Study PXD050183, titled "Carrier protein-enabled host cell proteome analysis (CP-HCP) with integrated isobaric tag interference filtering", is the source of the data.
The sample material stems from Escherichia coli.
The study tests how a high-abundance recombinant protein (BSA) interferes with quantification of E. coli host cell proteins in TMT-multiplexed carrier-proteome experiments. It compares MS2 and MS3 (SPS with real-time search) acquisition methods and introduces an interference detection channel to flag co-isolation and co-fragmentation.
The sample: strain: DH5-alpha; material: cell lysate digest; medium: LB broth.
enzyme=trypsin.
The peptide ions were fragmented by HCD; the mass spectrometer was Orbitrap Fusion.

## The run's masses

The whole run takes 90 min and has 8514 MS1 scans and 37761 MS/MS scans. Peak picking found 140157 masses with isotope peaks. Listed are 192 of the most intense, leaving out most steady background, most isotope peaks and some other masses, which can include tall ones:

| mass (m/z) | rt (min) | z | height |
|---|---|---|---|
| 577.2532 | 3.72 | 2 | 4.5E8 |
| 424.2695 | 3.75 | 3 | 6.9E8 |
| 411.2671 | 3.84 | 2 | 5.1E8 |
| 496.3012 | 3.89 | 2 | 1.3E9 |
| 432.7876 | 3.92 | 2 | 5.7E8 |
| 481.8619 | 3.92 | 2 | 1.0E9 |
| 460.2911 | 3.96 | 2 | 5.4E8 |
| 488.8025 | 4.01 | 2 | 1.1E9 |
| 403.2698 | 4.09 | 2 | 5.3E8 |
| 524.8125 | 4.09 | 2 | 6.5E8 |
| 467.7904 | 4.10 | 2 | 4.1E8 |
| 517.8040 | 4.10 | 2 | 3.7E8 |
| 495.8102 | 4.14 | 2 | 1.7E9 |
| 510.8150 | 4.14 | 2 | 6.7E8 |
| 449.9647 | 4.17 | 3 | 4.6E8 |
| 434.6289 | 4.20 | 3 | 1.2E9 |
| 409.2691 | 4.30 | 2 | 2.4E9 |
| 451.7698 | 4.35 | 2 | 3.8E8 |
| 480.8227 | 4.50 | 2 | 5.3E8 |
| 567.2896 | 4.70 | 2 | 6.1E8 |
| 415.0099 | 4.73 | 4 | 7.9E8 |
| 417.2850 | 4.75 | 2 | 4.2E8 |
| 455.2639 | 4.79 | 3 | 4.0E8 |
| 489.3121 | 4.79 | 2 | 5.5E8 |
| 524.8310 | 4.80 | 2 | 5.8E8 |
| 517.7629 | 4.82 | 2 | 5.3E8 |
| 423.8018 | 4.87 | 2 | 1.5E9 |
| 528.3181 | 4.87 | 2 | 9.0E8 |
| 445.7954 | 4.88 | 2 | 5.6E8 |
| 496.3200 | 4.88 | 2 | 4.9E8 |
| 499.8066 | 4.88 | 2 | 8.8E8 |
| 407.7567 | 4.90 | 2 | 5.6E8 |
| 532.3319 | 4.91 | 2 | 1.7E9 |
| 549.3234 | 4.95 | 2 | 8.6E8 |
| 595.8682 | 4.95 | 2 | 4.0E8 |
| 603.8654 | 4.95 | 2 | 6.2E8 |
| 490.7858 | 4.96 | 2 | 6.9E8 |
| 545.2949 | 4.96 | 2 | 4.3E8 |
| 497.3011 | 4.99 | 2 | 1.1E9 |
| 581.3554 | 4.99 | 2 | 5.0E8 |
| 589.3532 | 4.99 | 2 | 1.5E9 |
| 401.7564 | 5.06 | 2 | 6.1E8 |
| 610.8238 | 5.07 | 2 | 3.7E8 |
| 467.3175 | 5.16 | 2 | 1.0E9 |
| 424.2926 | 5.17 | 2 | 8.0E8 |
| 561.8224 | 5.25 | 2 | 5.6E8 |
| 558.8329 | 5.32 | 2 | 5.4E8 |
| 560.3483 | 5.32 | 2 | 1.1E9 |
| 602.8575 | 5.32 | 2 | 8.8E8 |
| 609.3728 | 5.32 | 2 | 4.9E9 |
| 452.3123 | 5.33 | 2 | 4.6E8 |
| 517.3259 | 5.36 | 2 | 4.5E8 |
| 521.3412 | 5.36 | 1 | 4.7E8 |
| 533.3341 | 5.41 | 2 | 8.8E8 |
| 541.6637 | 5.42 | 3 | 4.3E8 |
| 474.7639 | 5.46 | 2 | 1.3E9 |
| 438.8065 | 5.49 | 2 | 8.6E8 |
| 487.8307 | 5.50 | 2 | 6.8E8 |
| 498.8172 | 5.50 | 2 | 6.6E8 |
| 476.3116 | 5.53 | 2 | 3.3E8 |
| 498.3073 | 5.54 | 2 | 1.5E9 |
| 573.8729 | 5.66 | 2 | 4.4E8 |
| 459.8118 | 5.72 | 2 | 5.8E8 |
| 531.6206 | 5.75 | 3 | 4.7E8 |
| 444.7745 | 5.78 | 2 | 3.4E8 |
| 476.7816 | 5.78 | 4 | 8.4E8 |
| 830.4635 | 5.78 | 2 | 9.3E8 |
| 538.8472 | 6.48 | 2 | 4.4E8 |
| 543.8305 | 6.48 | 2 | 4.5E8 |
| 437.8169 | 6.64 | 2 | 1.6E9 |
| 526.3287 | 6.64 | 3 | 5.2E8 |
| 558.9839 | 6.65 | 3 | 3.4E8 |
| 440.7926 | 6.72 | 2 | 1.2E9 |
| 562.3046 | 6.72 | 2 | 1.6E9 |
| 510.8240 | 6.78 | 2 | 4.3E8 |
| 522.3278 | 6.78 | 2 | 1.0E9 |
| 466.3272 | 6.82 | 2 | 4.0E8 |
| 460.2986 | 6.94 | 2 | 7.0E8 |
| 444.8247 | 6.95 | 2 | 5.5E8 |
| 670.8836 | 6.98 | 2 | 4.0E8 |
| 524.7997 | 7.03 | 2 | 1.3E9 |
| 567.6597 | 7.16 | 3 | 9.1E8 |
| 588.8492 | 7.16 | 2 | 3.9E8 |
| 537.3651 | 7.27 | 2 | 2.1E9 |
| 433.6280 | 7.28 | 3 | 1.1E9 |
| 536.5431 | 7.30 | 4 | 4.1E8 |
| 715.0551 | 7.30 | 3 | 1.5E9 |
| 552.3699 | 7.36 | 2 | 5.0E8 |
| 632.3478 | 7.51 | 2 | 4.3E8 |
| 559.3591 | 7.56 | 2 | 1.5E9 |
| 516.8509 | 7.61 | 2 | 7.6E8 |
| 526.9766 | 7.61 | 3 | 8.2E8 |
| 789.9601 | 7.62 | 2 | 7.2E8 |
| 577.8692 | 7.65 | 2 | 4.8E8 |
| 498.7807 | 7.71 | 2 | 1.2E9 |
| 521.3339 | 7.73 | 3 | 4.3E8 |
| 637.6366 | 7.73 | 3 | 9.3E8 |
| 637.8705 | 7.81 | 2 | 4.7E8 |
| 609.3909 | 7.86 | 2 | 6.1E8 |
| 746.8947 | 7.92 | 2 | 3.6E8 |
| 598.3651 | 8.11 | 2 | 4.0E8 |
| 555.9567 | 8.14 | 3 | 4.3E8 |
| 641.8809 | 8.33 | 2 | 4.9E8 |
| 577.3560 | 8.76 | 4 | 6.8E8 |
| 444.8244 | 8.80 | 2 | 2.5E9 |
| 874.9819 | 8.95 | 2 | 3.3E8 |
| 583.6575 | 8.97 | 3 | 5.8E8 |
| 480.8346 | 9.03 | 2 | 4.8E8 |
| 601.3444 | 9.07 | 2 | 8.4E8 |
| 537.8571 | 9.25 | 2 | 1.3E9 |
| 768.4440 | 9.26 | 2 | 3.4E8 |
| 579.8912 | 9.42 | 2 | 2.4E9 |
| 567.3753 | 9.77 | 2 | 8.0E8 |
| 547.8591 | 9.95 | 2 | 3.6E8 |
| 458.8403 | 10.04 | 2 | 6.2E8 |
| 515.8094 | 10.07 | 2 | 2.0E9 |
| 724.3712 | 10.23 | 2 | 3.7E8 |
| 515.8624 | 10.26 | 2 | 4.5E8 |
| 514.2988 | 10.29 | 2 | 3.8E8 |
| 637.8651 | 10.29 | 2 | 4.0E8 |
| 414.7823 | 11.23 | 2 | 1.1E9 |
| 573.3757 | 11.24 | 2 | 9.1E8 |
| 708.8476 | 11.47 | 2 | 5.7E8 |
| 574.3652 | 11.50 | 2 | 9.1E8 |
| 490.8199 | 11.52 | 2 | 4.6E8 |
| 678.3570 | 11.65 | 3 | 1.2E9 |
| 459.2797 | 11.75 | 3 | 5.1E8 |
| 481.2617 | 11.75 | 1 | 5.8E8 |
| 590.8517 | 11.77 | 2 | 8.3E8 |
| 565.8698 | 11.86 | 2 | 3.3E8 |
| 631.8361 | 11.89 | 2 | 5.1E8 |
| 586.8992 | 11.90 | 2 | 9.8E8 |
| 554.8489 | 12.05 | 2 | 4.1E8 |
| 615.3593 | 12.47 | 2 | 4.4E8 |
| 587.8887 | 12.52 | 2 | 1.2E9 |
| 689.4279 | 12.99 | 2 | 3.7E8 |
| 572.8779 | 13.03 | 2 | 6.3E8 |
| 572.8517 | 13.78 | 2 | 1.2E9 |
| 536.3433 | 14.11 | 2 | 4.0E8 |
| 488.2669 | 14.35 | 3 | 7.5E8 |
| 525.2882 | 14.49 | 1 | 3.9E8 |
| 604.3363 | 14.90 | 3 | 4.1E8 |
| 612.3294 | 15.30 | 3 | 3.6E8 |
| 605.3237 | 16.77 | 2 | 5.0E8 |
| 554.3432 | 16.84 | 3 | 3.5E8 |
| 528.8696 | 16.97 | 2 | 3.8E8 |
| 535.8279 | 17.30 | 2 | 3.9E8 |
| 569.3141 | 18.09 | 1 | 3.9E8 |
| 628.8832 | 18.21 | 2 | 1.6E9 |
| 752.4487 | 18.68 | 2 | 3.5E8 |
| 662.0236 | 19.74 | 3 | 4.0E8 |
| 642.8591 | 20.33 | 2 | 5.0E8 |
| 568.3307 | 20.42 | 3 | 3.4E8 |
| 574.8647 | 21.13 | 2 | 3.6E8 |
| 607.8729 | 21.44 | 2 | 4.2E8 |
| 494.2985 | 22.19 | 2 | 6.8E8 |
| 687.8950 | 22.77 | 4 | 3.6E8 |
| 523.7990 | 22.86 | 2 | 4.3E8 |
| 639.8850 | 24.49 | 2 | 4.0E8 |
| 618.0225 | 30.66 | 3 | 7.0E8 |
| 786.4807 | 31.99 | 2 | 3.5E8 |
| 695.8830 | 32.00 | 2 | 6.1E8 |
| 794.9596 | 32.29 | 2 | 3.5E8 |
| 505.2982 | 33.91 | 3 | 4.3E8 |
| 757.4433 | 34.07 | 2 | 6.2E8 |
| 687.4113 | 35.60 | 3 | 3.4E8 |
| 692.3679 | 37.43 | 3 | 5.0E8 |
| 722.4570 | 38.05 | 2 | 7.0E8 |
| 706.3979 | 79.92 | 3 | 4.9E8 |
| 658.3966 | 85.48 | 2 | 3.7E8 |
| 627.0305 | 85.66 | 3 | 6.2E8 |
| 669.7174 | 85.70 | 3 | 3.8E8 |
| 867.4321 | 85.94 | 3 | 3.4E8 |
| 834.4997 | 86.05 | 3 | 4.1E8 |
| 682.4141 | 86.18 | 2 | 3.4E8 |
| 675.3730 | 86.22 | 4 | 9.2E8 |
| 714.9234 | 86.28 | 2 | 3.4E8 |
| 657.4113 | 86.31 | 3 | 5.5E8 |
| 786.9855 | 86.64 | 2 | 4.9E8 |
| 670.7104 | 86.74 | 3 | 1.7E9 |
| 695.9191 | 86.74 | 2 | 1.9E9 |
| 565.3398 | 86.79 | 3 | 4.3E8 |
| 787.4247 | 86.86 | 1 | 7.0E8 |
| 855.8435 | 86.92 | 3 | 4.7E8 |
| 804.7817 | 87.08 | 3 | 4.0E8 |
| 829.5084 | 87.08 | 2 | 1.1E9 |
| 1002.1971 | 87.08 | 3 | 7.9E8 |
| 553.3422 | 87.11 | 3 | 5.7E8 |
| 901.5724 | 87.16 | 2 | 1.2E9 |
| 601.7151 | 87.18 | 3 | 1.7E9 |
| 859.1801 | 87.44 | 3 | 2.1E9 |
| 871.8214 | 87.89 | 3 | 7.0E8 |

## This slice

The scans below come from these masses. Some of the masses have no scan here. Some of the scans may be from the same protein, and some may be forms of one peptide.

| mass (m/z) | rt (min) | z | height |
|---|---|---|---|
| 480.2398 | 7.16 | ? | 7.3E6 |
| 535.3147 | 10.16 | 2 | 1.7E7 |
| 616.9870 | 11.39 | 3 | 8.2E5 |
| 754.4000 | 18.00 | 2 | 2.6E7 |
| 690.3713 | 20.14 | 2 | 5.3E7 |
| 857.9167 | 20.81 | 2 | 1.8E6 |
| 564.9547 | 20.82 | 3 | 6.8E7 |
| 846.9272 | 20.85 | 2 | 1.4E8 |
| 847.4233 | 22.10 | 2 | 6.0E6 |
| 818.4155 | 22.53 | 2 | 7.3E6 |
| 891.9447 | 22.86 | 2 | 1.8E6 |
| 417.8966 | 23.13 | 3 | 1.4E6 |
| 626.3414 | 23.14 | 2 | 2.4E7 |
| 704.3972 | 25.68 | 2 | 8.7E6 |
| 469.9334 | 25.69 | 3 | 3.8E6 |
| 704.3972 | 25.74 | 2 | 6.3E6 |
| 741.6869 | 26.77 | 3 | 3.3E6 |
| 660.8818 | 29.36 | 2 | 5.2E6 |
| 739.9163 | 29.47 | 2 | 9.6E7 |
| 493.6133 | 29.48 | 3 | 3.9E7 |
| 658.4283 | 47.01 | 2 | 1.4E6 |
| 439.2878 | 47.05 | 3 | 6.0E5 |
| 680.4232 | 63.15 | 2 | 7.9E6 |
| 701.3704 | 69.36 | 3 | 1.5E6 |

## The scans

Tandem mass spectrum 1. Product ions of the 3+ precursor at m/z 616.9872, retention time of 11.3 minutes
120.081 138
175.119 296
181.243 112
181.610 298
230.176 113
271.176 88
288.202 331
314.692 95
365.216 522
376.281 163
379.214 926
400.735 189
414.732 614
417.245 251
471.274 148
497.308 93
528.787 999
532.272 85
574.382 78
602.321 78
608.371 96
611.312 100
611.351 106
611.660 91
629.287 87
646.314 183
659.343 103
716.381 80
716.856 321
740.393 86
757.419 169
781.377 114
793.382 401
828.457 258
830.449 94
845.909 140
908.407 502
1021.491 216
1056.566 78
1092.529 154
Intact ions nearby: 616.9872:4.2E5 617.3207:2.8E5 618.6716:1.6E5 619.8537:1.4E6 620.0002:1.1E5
Marked peaks:
120.081 → imm. F
175.119 → y1
271.176 → y2-NH3
288.202 → y2
314.692 → b4++
379.214 → b5++
414.732 → b6++
417.245 → y3
471.274 → b7++
497.308 → b3-NH3
528.787 → b8++
532.272 → y4
602.321 → b9++
611.312 → prec-NH3+++
611.351 → b4-NH3
629.287 → y5-NH3
646.314 → y5
659.343 → b10++
716.856 → b11++
740.393 → b5-NH3
757.419 → b5
781.377 → b12++
793.382 → y6
828.457 → b6
908.407 → y7
1021.491 → y8
1056.566 → b8
1092.529 → y9
Top candidate: [TMT6plex]-RGANEAIDFNDELR
Assignment confidence: near certain, 99%
Next best: -
Protein: Lysine--tRNA ligase, heat inducible (lysU, P0A8N6)

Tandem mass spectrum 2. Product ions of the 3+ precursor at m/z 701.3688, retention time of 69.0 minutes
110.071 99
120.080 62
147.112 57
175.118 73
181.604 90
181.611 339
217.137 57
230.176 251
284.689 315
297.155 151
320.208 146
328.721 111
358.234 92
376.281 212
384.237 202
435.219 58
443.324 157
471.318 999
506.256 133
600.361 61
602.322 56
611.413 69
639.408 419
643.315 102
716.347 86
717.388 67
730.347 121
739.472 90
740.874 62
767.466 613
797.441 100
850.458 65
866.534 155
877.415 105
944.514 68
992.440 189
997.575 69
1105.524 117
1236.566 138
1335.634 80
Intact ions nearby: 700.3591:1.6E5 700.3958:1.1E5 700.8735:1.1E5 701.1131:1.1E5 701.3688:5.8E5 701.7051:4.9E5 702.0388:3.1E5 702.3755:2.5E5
Marked peaks:
175.118 → y1
384.237 → y4-H2O
716.347 → b4
717.388 → y7
944.514 → y9
Top candidate: [TMT6plex]-DNQELESLNIEVSVAGR
Assignment confidence: very likely, 90%
Next best: -
Protein: Lysine--tRNA ligase, heat inducible (lysU, P0A8N6)

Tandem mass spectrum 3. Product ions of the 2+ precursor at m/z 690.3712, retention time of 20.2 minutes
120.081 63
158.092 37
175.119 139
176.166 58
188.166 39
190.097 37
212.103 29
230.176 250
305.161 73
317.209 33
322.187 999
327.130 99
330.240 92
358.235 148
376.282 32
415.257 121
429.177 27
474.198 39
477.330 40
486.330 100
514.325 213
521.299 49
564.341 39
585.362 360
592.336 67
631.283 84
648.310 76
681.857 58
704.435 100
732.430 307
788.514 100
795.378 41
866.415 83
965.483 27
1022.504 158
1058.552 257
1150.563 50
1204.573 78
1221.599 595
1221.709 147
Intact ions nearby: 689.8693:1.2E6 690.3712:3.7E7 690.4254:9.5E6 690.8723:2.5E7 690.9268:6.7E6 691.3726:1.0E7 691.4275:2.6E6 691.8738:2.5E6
Marked peaks:
120.081 → imm. F
158.092 → y1-NH3
175.119 → y1
212.103 → int. PN
305.161 → y2-NH3
322.187 → y2
327.130 → int. PND
474.198 → int. FPND
631.283 → y5-NH3
648.310 → y5
681.857 → prec-NH3++
732.430 → b5
795.378 → y6
866.415 → y7
965.483 → y8
1022.504 → y9
1058.552 → b8
Top candidate: [TMT6plex]-QGVAFPNDFR
Assignment confidence: near certain, 99%
Next best: -
Protein: Lysine--tRNA ligase, heat inducible (lysU, P0A8N6)

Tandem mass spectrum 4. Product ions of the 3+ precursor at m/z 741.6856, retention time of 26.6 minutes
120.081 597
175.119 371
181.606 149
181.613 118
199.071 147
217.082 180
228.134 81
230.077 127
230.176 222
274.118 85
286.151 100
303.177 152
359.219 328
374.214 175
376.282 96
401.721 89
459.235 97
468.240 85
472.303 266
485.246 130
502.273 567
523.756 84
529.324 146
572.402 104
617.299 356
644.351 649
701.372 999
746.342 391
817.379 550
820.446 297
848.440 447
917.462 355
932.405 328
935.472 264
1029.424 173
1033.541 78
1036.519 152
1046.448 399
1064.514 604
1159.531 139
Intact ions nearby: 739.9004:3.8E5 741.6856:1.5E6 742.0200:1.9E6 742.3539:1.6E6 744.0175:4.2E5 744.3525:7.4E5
Marked peaks:
120.081 → imm. F
175.119 → y1
199.071 → int. SE-H2O
217.082 → int. SE
228.134 → int. LN
230.077 → int. ND
286.151 → y2-NH3
303.177 → y2
374.214 → y3
485.246 → y4-NH3
502.273 → y4
617.299 → y5
644.351 → b4
701.372 → b5
746.342 → y6
817.379 → y7
848.440 → b6
917.462 → b7-H2O
932.405 → y8
935.472 → b7
1029.424 → y9-NH3
1036.519 → a8
1046.448 → y9
1064.514 → b8
1159.531 → y10
Top candidate: [TMT6plex]-EIGN[Deamidated]GFSELNDAEDQAQR
Assignment confidence: near certain, 99%
Next best: -
Protein: a variant or close relative of Lysine--tRNA ligase, heat inducible (lysU, P0A8N6)

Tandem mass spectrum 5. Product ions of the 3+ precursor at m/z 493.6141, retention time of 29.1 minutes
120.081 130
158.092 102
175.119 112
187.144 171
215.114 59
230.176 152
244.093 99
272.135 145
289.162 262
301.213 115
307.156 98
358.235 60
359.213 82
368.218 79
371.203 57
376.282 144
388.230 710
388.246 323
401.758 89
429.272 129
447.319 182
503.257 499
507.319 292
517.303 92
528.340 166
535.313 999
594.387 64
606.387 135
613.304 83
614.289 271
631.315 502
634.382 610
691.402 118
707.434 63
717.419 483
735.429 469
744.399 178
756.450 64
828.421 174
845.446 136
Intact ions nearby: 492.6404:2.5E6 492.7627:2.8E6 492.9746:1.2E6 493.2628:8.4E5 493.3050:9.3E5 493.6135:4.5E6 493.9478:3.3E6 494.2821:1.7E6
Marked peaks:
120.081 → imm. F
158.092 → y1-NH3
175.119 → y1
215.114 → y2-NH3
244.093 → int. QD
272.135 → y3-NH3
289.162 → y3
307.156 → y6-H2O++
371.203 → y4-NH3
388.230 → y4
503.257 → y5
613.304 → y6-H2O
614.289 → y6-NH3
631.315 → y6
634.382 → b4
717.419 → b5-H2O
735.429 → b5
744.399 → y7
828.421 → y8-NH3
845.446 → y8
Top candidate: [TMT6plex]-ASFVTLQDVGGR
Assignment confidence: near certain, 99%
Next best: -
Protein: Lysine--tRNA ligase, heat inducible (lysU, P0A8N6) (or a close relative)

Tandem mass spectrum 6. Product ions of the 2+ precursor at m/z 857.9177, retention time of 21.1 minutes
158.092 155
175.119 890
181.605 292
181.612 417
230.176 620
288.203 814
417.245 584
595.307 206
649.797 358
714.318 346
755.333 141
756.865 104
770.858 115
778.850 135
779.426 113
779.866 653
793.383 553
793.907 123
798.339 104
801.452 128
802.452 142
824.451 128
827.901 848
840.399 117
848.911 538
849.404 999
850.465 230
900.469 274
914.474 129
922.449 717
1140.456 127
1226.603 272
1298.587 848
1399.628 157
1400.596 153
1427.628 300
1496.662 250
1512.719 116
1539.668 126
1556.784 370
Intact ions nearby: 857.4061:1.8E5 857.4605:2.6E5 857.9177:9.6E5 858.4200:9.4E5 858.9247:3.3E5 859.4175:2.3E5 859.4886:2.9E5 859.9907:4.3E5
Marked peaks:
158.092 → y1-NH3
175.119 → y1
288.203 → y2
417.245 → y3
793.383 → y6
848.911 → prec-H2O++
849.404 → prec-NH3++
922.449 → b7
1298.587 → b10
1399.628 → a11
1427.628 → b11
Top candidate: [TMT6plex]-GANEAIDFNDELR with a sodium ion in place of a proton (+21.982 Da); the site is not settled
Assignment confidence: toss-up, 40%
Next best: -
Protein: Lysine--tRNA ligase, heat inducible (lysU, P0A8N6), if the peptide is right

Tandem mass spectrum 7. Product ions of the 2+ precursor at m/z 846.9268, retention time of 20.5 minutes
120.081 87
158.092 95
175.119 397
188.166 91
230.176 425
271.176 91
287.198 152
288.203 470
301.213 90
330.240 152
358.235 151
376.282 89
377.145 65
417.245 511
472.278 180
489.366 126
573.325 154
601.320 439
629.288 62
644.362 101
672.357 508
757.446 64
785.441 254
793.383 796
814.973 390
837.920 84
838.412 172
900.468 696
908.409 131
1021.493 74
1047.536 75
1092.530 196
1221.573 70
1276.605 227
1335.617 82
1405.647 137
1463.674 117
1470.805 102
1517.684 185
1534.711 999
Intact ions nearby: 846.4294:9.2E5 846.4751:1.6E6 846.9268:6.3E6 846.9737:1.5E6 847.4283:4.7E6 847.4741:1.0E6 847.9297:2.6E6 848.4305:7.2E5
Compared with scan 1, the neutral mass is about 156.10 Da lighter. The peaks in common include that scan's y1, y2, y3, y6, y7, y8 and y9. Shifted by that mass: scan 1's b5 to 601.320 (b4 here), b6 to 672.357 (b5 here), b8 to 900.468 (b7 here).
Marked peaks:
120.081 → imm. F
158.092 → y1-NH3
175.119 → y1
271.176 → y2-NH3
288.203 → y2
330.240 → a2
358.235 → b2
377.145 → int. DFN
417.245 → y3
472.278 → b3
601.320 → b4
629.288 → y5-NH3
672.357 → b5
757.446 → a6
785.441 → b6
793.383 → y6
837.920 → prec-H2O++
838.412 → prec-NH3++
900.468 → b7
908.409 → y7
1021.493 → y8
1047.536 → b8
1092.530 → y9
1221.573 → y10
1276.605 → b10
1335.617 → y11
1405.647 → b11
Top candidate: [TMT6plex]-GANEAIDFNDELR
Assignment confidence: near certain, 99%
Next best: -
Protein: Lysine--tRNA ligase, heat inducible (lysU, P0A8N6)

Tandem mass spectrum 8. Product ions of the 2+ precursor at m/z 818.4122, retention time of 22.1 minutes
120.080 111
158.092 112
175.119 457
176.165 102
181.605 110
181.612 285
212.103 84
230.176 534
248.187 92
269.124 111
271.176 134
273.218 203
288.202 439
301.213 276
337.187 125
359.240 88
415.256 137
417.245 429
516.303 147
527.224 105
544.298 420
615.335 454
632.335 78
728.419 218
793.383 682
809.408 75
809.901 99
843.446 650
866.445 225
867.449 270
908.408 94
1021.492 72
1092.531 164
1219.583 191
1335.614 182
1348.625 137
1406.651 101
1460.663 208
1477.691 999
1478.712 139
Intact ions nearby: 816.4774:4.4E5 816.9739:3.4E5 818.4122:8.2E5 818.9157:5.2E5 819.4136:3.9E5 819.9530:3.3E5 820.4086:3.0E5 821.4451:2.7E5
Compared with scan 7, this peptide measures about 57.03 Da lighter. Recurring here: scan 7's y1, y2, y3, y6, y7, y8, y9 and y11. Shifted by that mass: that scan's b2 to 301.213 (b1 here), b3 to 415.256 (b2 here), b4 to 544.298 (b3 here), b5 to 615.335 (b4 here), b6 to 728.419 (b5 here).
Marked peaks:
120.080 → imm. F
158.092 → y1-NH3
175.119 → y1
271.176 → y2-NH3
288.202 → y2
301.213 → b1
415.256 → b2
417.245 → y3
516.303 → a3
544.298 → b3
615.335 → b4
728.419 → b5
793.383 → y6
809.408 → prec-H2O++
809.901 → prec-NH3++
843.446 → b6
908.408 → y7
1021.492 → y8
1092.531 → y9
1219.583 → b9
1335.614 → y11
1348.625 → b10
Top candidate: [TMT6plex]-ANEAIDFNDELR
Assignment confidence: near certain, 99%
Next best: -
Protein: Lysine--tRNA ligase, heat inducible (lysU, P0A8N6)

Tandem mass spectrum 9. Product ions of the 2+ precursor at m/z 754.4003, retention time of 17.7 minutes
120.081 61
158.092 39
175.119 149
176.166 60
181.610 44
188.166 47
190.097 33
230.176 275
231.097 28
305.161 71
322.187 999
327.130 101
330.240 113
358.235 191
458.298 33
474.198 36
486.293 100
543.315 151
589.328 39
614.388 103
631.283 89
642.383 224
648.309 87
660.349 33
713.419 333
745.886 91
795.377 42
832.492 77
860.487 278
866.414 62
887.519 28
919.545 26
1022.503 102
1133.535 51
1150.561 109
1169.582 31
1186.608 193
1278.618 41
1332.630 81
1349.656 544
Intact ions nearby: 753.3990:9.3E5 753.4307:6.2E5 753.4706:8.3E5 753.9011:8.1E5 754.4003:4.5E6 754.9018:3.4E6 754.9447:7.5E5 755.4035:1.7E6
Compared with scan 3, the neutral mass is about 128.06 Da heavier. The peaks in common include scan 3's y1, y2, y5, y6, y7 and y9. Moved by the same mass: that scan's b5 to 860.487 (b6 here), b8 to 1186.608 (b9 here).
Marked peaks:
120.081 → imm. F
158.092 → y1-NH3
175.119 → y1
305.161 → y2-NH3
322.187 → y2
327.130 → int. PND
330.240 → a1
358.235 → b1
458.298 → a2
474.198 → int. FPND
486.293 → b2
543.315 → b3
631.283 → y5-NH3
642.383 → b4
648.309 → y5
713.419 → b5
745.886 → prec-NH3++
795.377 → y6
832.492 → a6
860.487 → b6
866.414 → y7
1022.503 → y9
1133.535 → y10-NH3
1150.561 → y10
1169.582 → b9-NH3
1186.608 → b9
Top candidate: [TMT6plex]-QQGVAFPNDFR
Assignment confidence: near certain, 99%
Next best: -
Protein: Lysine--tRNA ligase, heat inducible (lysU, P0A8N6)

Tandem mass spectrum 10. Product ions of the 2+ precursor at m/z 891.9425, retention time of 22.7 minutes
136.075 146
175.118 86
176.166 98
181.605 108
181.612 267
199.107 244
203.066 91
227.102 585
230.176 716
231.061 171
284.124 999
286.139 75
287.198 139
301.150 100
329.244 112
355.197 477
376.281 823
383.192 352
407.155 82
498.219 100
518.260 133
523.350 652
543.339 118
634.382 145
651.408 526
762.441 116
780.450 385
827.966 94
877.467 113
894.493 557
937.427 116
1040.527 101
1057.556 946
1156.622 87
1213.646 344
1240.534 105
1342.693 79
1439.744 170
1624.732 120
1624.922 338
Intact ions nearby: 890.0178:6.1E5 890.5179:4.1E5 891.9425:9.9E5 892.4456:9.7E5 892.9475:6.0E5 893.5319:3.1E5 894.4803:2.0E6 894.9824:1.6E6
Marked peaks:
136.075 → imm. Y
199.107 → int. PE-CO
203.066 → a2
227.102 → int. PE
231.061 → b2
284.124 → int. PEG
376.281 → y1
383.192 → int. PEGV
407.155 → int. YNE
523.350 → y2
634.382 → y3-NH3
651.408 → y3
762.441 → y4-H2O
780.450 → y4
877.467 → y5-NH3
894.493 → y5
1040.527 → y6-NH3
1057.556 → y6
1156.622 → y7
1213.646 → y8
1342.693 → y9
1439.744 → y10
Top candidate: DDLPEGVYNEQFK[TMT6plex]
Assignment confidence: near certain, 99%
Next best: -
Protein: a variant or close relative of Lysine--tRNA ligase, heat inducible (lysU, P0A8N6)

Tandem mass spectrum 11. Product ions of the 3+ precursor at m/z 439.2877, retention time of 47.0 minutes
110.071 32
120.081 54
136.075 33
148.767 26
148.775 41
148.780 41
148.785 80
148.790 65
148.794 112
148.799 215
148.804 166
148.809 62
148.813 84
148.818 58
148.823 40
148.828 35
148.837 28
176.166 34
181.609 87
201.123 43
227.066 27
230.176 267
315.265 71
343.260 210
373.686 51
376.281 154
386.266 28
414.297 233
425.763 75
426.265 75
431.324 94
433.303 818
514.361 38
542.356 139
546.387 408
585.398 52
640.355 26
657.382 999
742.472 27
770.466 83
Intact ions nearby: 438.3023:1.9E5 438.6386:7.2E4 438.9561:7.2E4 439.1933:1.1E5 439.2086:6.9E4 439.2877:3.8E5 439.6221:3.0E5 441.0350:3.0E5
Marked peaks:
315.265 → a1
343.260 → b1
376.281 → y1
414.297 → b2
433.303 → y2
514.361 → a3
542.356 → b3
546.387 → y3
640.355 → b4-NH3
657.382 → b4
742.472 → a5
770.466 → b5
Top candidate: [TMT6plex]-LAQDILGK[TMT6plex]
Assignment confidence: near certain, 99%
Next best: -
Protein: a variant or close relative of Lysine--tRNA ligase, heat inducible (lysU, P0A8N6)

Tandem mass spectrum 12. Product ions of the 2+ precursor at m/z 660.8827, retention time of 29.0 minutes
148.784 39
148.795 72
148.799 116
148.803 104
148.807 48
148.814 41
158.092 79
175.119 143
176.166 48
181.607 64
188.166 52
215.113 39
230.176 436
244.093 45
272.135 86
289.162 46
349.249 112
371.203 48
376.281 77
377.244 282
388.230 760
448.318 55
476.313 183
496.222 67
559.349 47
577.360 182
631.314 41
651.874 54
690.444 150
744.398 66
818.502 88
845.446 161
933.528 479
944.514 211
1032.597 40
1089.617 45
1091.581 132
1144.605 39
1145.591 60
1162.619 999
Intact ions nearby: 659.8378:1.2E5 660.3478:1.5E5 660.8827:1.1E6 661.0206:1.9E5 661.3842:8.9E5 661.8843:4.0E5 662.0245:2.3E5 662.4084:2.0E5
Against scan 5, this peptide measures about 158.07 Da lighter. The peaks in common include scan 5's y1, y3, y4, y6, y7 and y8. Shifted by that mass: scan 5's b4 to 476.313 (b2 here), b5 to 577.360 (b3 here).
Marked peaks:
158.092 → y1-NH3
175.119 → y1
215.113 → y2-NH3
244.093 → int. QD
272.135 → y3-NH3
289.162 → y3
349.249 → a1
371.203 → y4-NH3
377.244 → b1
388.230 → y4
448.318 → a2
476.313 → b2
559.349 → b3-H2O
577.360 → b3
631.314 → y6
651.874 → prec-H2O++
690.444 → b4
744.398 → y7
818.502 → b5
845.446 → y8
933.528 → b6
944.514 → y9
1032.597 → b7
1089.617 → b8
Top candidate: [TMT6plex]-FVTLQDVGGR
Assignment confidence: near certain, 99%
Next best: -
Protein: Lysine--tRNA ligase, heat inducible (lysU, P0A8N6) (or a close relative)

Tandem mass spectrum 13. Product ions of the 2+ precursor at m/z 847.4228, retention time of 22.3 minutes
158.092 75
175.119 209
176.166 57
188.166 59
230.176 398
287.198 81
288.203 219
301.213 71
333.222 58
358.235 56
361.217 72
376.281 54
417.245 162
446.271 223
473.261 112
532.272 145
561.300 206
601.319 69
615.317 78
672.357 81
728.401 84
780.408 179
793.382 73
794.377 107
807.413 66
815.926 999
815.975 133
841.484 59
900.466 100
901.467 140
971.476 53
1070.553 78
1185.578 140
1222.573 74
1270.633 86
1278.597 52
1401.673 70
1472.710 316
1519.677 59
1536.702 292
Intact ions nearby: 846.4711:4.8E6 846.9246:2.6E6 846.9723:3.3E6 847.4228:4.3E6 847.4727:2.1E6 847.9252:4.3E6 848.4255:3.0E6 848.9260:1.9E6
Against scan 7, this peptide measures about 0.99 Da heavier. Shared peaks include that scan's b2, b4, b5, b7, y1, y2 and y3. Shifted by that mass: that scan's y6 to 794.377, y10 to 1222.573.
Marked peaks:
158.092 → y1-NH3
175.119 → y1
287.198 → b1
288.203 → y2
358.235 → b2
417.245 → y3
532.272 → y4
601.319 → b4
672.357 → b5
794.377 → y6
900.466 → b7
1222.573 → y10
Top candidate: [TMT6plex]-GANEAIDFN[Deamidated]DELR
Assignment confidence: very likely, 95%
Next best: -
Protein: Lysine--tRNA ligase, heat inducible (lysU, P0A8N6)

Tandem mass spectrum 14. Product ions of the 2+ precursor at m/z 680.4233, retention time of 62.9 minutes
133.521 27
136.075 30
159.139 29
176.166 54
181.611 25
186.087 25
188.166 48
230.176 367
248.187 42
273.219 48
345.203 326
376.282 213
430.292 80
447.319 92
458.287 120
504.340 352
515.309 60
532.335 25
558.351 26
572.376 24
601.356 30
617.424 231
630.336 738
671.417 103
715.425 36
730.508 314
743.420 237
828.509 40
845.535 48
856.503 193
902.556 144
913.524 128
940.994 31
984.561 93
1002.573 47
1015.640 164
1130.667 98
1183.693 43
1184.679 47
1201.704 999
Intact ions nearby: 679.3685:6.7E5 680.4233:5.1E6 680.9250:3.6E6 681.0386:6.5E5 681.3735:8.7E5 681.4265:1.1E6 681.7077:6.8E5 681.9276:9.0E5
Marked peaks:
345.203 → b1
376.282 → y1
430.292 → a2
447.319 → y2
458.287 → b2
504.340 → y3
515.309 → b3
617.424 → y4
630.336 → b4
671.417 → prec-H2O++
715.425 → a5
730.508 → y5
743.420 → b5
828.509 → y6-NH3
845.535 → y6
856.503 → b6
902.556 → y7
913.524 → b7
984.561 → b8
1015.640 → y8
Top candidate: [TMT6plex]-DLGDILGAK[TMT6plex]
Assignment confidence: near certain, 99%
Next best: -
Protein: a variant or close relative of Lysine--tRNA ligase, heat inducible (lysU, P0A8N6)

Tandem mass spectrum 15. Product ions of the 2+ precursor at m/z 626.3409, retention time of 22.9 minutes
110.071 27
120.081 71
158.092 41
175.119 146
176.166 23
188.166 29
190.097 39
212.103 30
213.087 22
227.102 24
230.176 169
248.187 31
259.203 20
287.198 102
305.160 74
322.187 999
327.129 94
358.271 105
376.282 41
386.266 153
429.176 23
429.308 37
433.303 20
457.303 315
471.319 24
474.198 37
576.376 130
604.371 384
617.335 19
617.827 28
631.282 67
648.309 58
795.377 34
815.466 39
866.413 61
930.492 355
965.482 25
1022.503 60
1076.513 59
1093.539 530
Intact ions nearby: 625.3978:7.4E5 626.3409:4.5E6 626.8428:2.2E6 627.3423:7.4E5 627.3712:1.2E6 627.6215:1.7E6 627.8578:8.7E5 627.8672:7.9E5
Against scan 3, the neutral mass is about 128.06 Da lighter. Recurring here: that scan's y1, y2, y5, y6, y7 and y8. Shifted by that mass: scan 3's b5 to 604.371 (b4 here), b8 to 930.492 (b7 here).
Marked peaks:
120.081 → imm. F
158.092 → y1-NH3
175.119 → y1
212.103 → int. PN
305.160 → y2-NH3
322.187 → y2
327.129 → int. PND
474.198 → int. FPND
604.371 → b4
617.335 → prec-H2O++
617.827 → prec-NH3++
631.282 → y5-NH3
648.309 → y5
795.377 → y6
815.466 → b6
866.413 → y7
930.492 → b7
965.482 → y8
Top candidate: [TMT6plex]-GVAFPNDFR
Assignment confidence: near certain, 99%
Next best: -
Protein: Lysine--tRNA ligase, heat inducible (lysU, P0A8N6)

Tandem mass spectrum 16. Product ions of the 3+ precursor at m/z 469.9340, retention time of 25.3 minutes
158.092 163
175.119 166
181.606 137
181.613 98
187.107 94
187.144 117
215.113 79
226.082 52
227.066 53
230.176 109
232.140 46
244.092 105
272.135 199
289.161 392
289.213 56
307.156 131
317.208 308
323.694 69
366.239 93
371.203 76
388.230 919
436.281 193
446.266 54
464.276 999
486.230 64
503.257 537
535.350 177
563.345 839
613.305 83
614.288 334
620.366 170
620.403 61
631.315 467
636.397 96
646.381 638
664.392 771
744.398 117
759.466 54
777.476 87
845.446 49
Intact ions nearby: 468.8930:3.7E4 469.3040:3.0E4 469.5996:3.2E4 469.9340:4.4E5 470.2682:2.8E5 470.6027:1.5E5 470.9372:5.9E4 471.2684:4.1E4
Relative to scan 5, the neutral mass is about 71.04 Da lighter. Shared peaks include scan 5's y1, y3, y4, y5, y6, y7 and y8. Moved by the same mass: that scan's b5 to 664.392 (b4 here).
Marked peaks:
158.092 → y1-NH3
175.119 → y1
215.113 → y2-NH3
232.140 → y2
244.092 → int. QD
272.135 → y3-NH3
289.161 → y3
307.156 → y6-H2O++
371.203 → y4-NH3
388.230 → y4
486.230 → y5-NH3
503.257 → y5
613.305 → y6-H2O
614.288 → y6-NH3
631.315 → y6
646.381 → b4-H2O
664.392 → b4
744.398 → y7
759.466 → b5-H2O
777.476 → b5
845.446 → y8
Top candidate: [TMT6plex]-SFVTLQDVGGR
Assignment confidence: near certain, 99%
Next best: -
Protein: Lysine--tRNA ligase, heat inducible (lysU, P0A8N6) (or a close relative)

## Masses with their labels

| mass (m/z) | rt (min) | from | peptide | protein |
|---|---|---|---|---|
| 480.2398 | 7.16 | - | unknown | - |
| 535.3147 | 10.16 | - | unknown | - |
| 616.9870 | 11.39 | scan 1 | [TMT6plex]-RGANEAIDFNDELR | lysU |
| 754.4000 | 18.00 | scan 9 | [TMT6plex]-QQGVAFPNDFR | lysU |
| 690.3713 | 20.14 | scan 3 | [TMT6plex]-QGVAFPNDFR | lysU |
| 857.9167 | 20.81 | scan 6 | [TMT6plex]-GANEAIDFNDELR with a sodium ion in place of a proton (+21.982 Da) (unlocalised) (only a guess) | lysU, if the peptide is right |
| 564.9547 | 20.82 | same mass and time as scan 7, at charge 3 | [TMT6plex]-GANEAIDFNDELR | lysU |
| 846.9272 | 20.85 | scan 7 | [TMT6plex]-GANEAIDFNDELR | lysU |
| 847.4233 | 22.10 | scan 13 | [TMT6plex]-GANEAIDFN[Deamidated]DELR | lysU |
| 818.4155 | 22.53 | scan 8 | [TMT6plex]-ANEAIDFNDELR | lysU |
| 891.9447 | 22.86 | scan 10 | DDLPEGVYNEQFK[TMT6plex] | a variant or close relative of lysU |
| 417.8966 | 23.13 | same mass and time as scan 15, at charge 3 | [TMT6plex]-GVAFPNDFR | lysU |
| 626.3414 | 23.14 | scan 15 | [TMT6plex]-GVAFPNDFR | lysU |
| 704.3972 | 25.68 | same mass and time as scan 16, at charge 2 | [TMT6plex]-SFVTLQDVGGR | lysU (or a close relative) |
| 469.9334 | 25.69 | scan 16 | [TMT6plex]-SFVTLQDVGGR | lysU (or a close relative) |
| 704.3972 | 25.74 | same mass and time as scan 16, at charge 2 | [TMT6plex]-SFVTLQDVGGR | lysU (or a close relative) |
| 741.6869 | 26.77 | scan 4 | [TMT6plex]-EIGN[Deamidated]GFSELNDAEDQAQR | a variant or close relative of lysU |
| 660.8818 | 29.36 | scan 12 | [TMT6plex]-FVTLQDVGGR | lysU (or a close relative) |
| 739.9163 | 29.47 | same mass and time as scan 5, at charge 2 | [TMT6plex]-ASFVTLQDVGGR | lysU (or a close relative) |
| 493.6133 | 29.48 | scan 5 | [TMT6plex]-ASFVTLQDVGGR | lysU (or a close relative) |
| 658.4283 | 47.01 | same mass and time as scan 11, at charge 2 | [TMT6plex]-LAQDILGK[TMT6plex] | a variant or close relative of lysU |
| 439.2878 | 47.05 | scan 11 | [TMT6plex]-LAQDILGK[TMT6plex] | a variant or close relative of lysU |
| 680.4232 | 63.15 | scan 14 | [TMT6plex]-DLGDILGAK[TMT6plex] | a variant or close relative of lysU |
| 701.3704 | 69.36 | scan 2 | [TMT6plex]-DNQELESLNIEVSVAGR | lysU |

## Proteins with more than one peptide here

- Scans 1, 2, 3, 4, 5, 7, 8, 9, 10, 11, 12, 13, 14, 15 and 16: 14 peptides of Lysine--tRNA ligase, heat inducible (lysU, P0A8N6) or of its close relatives. Scan 6 may belong here too.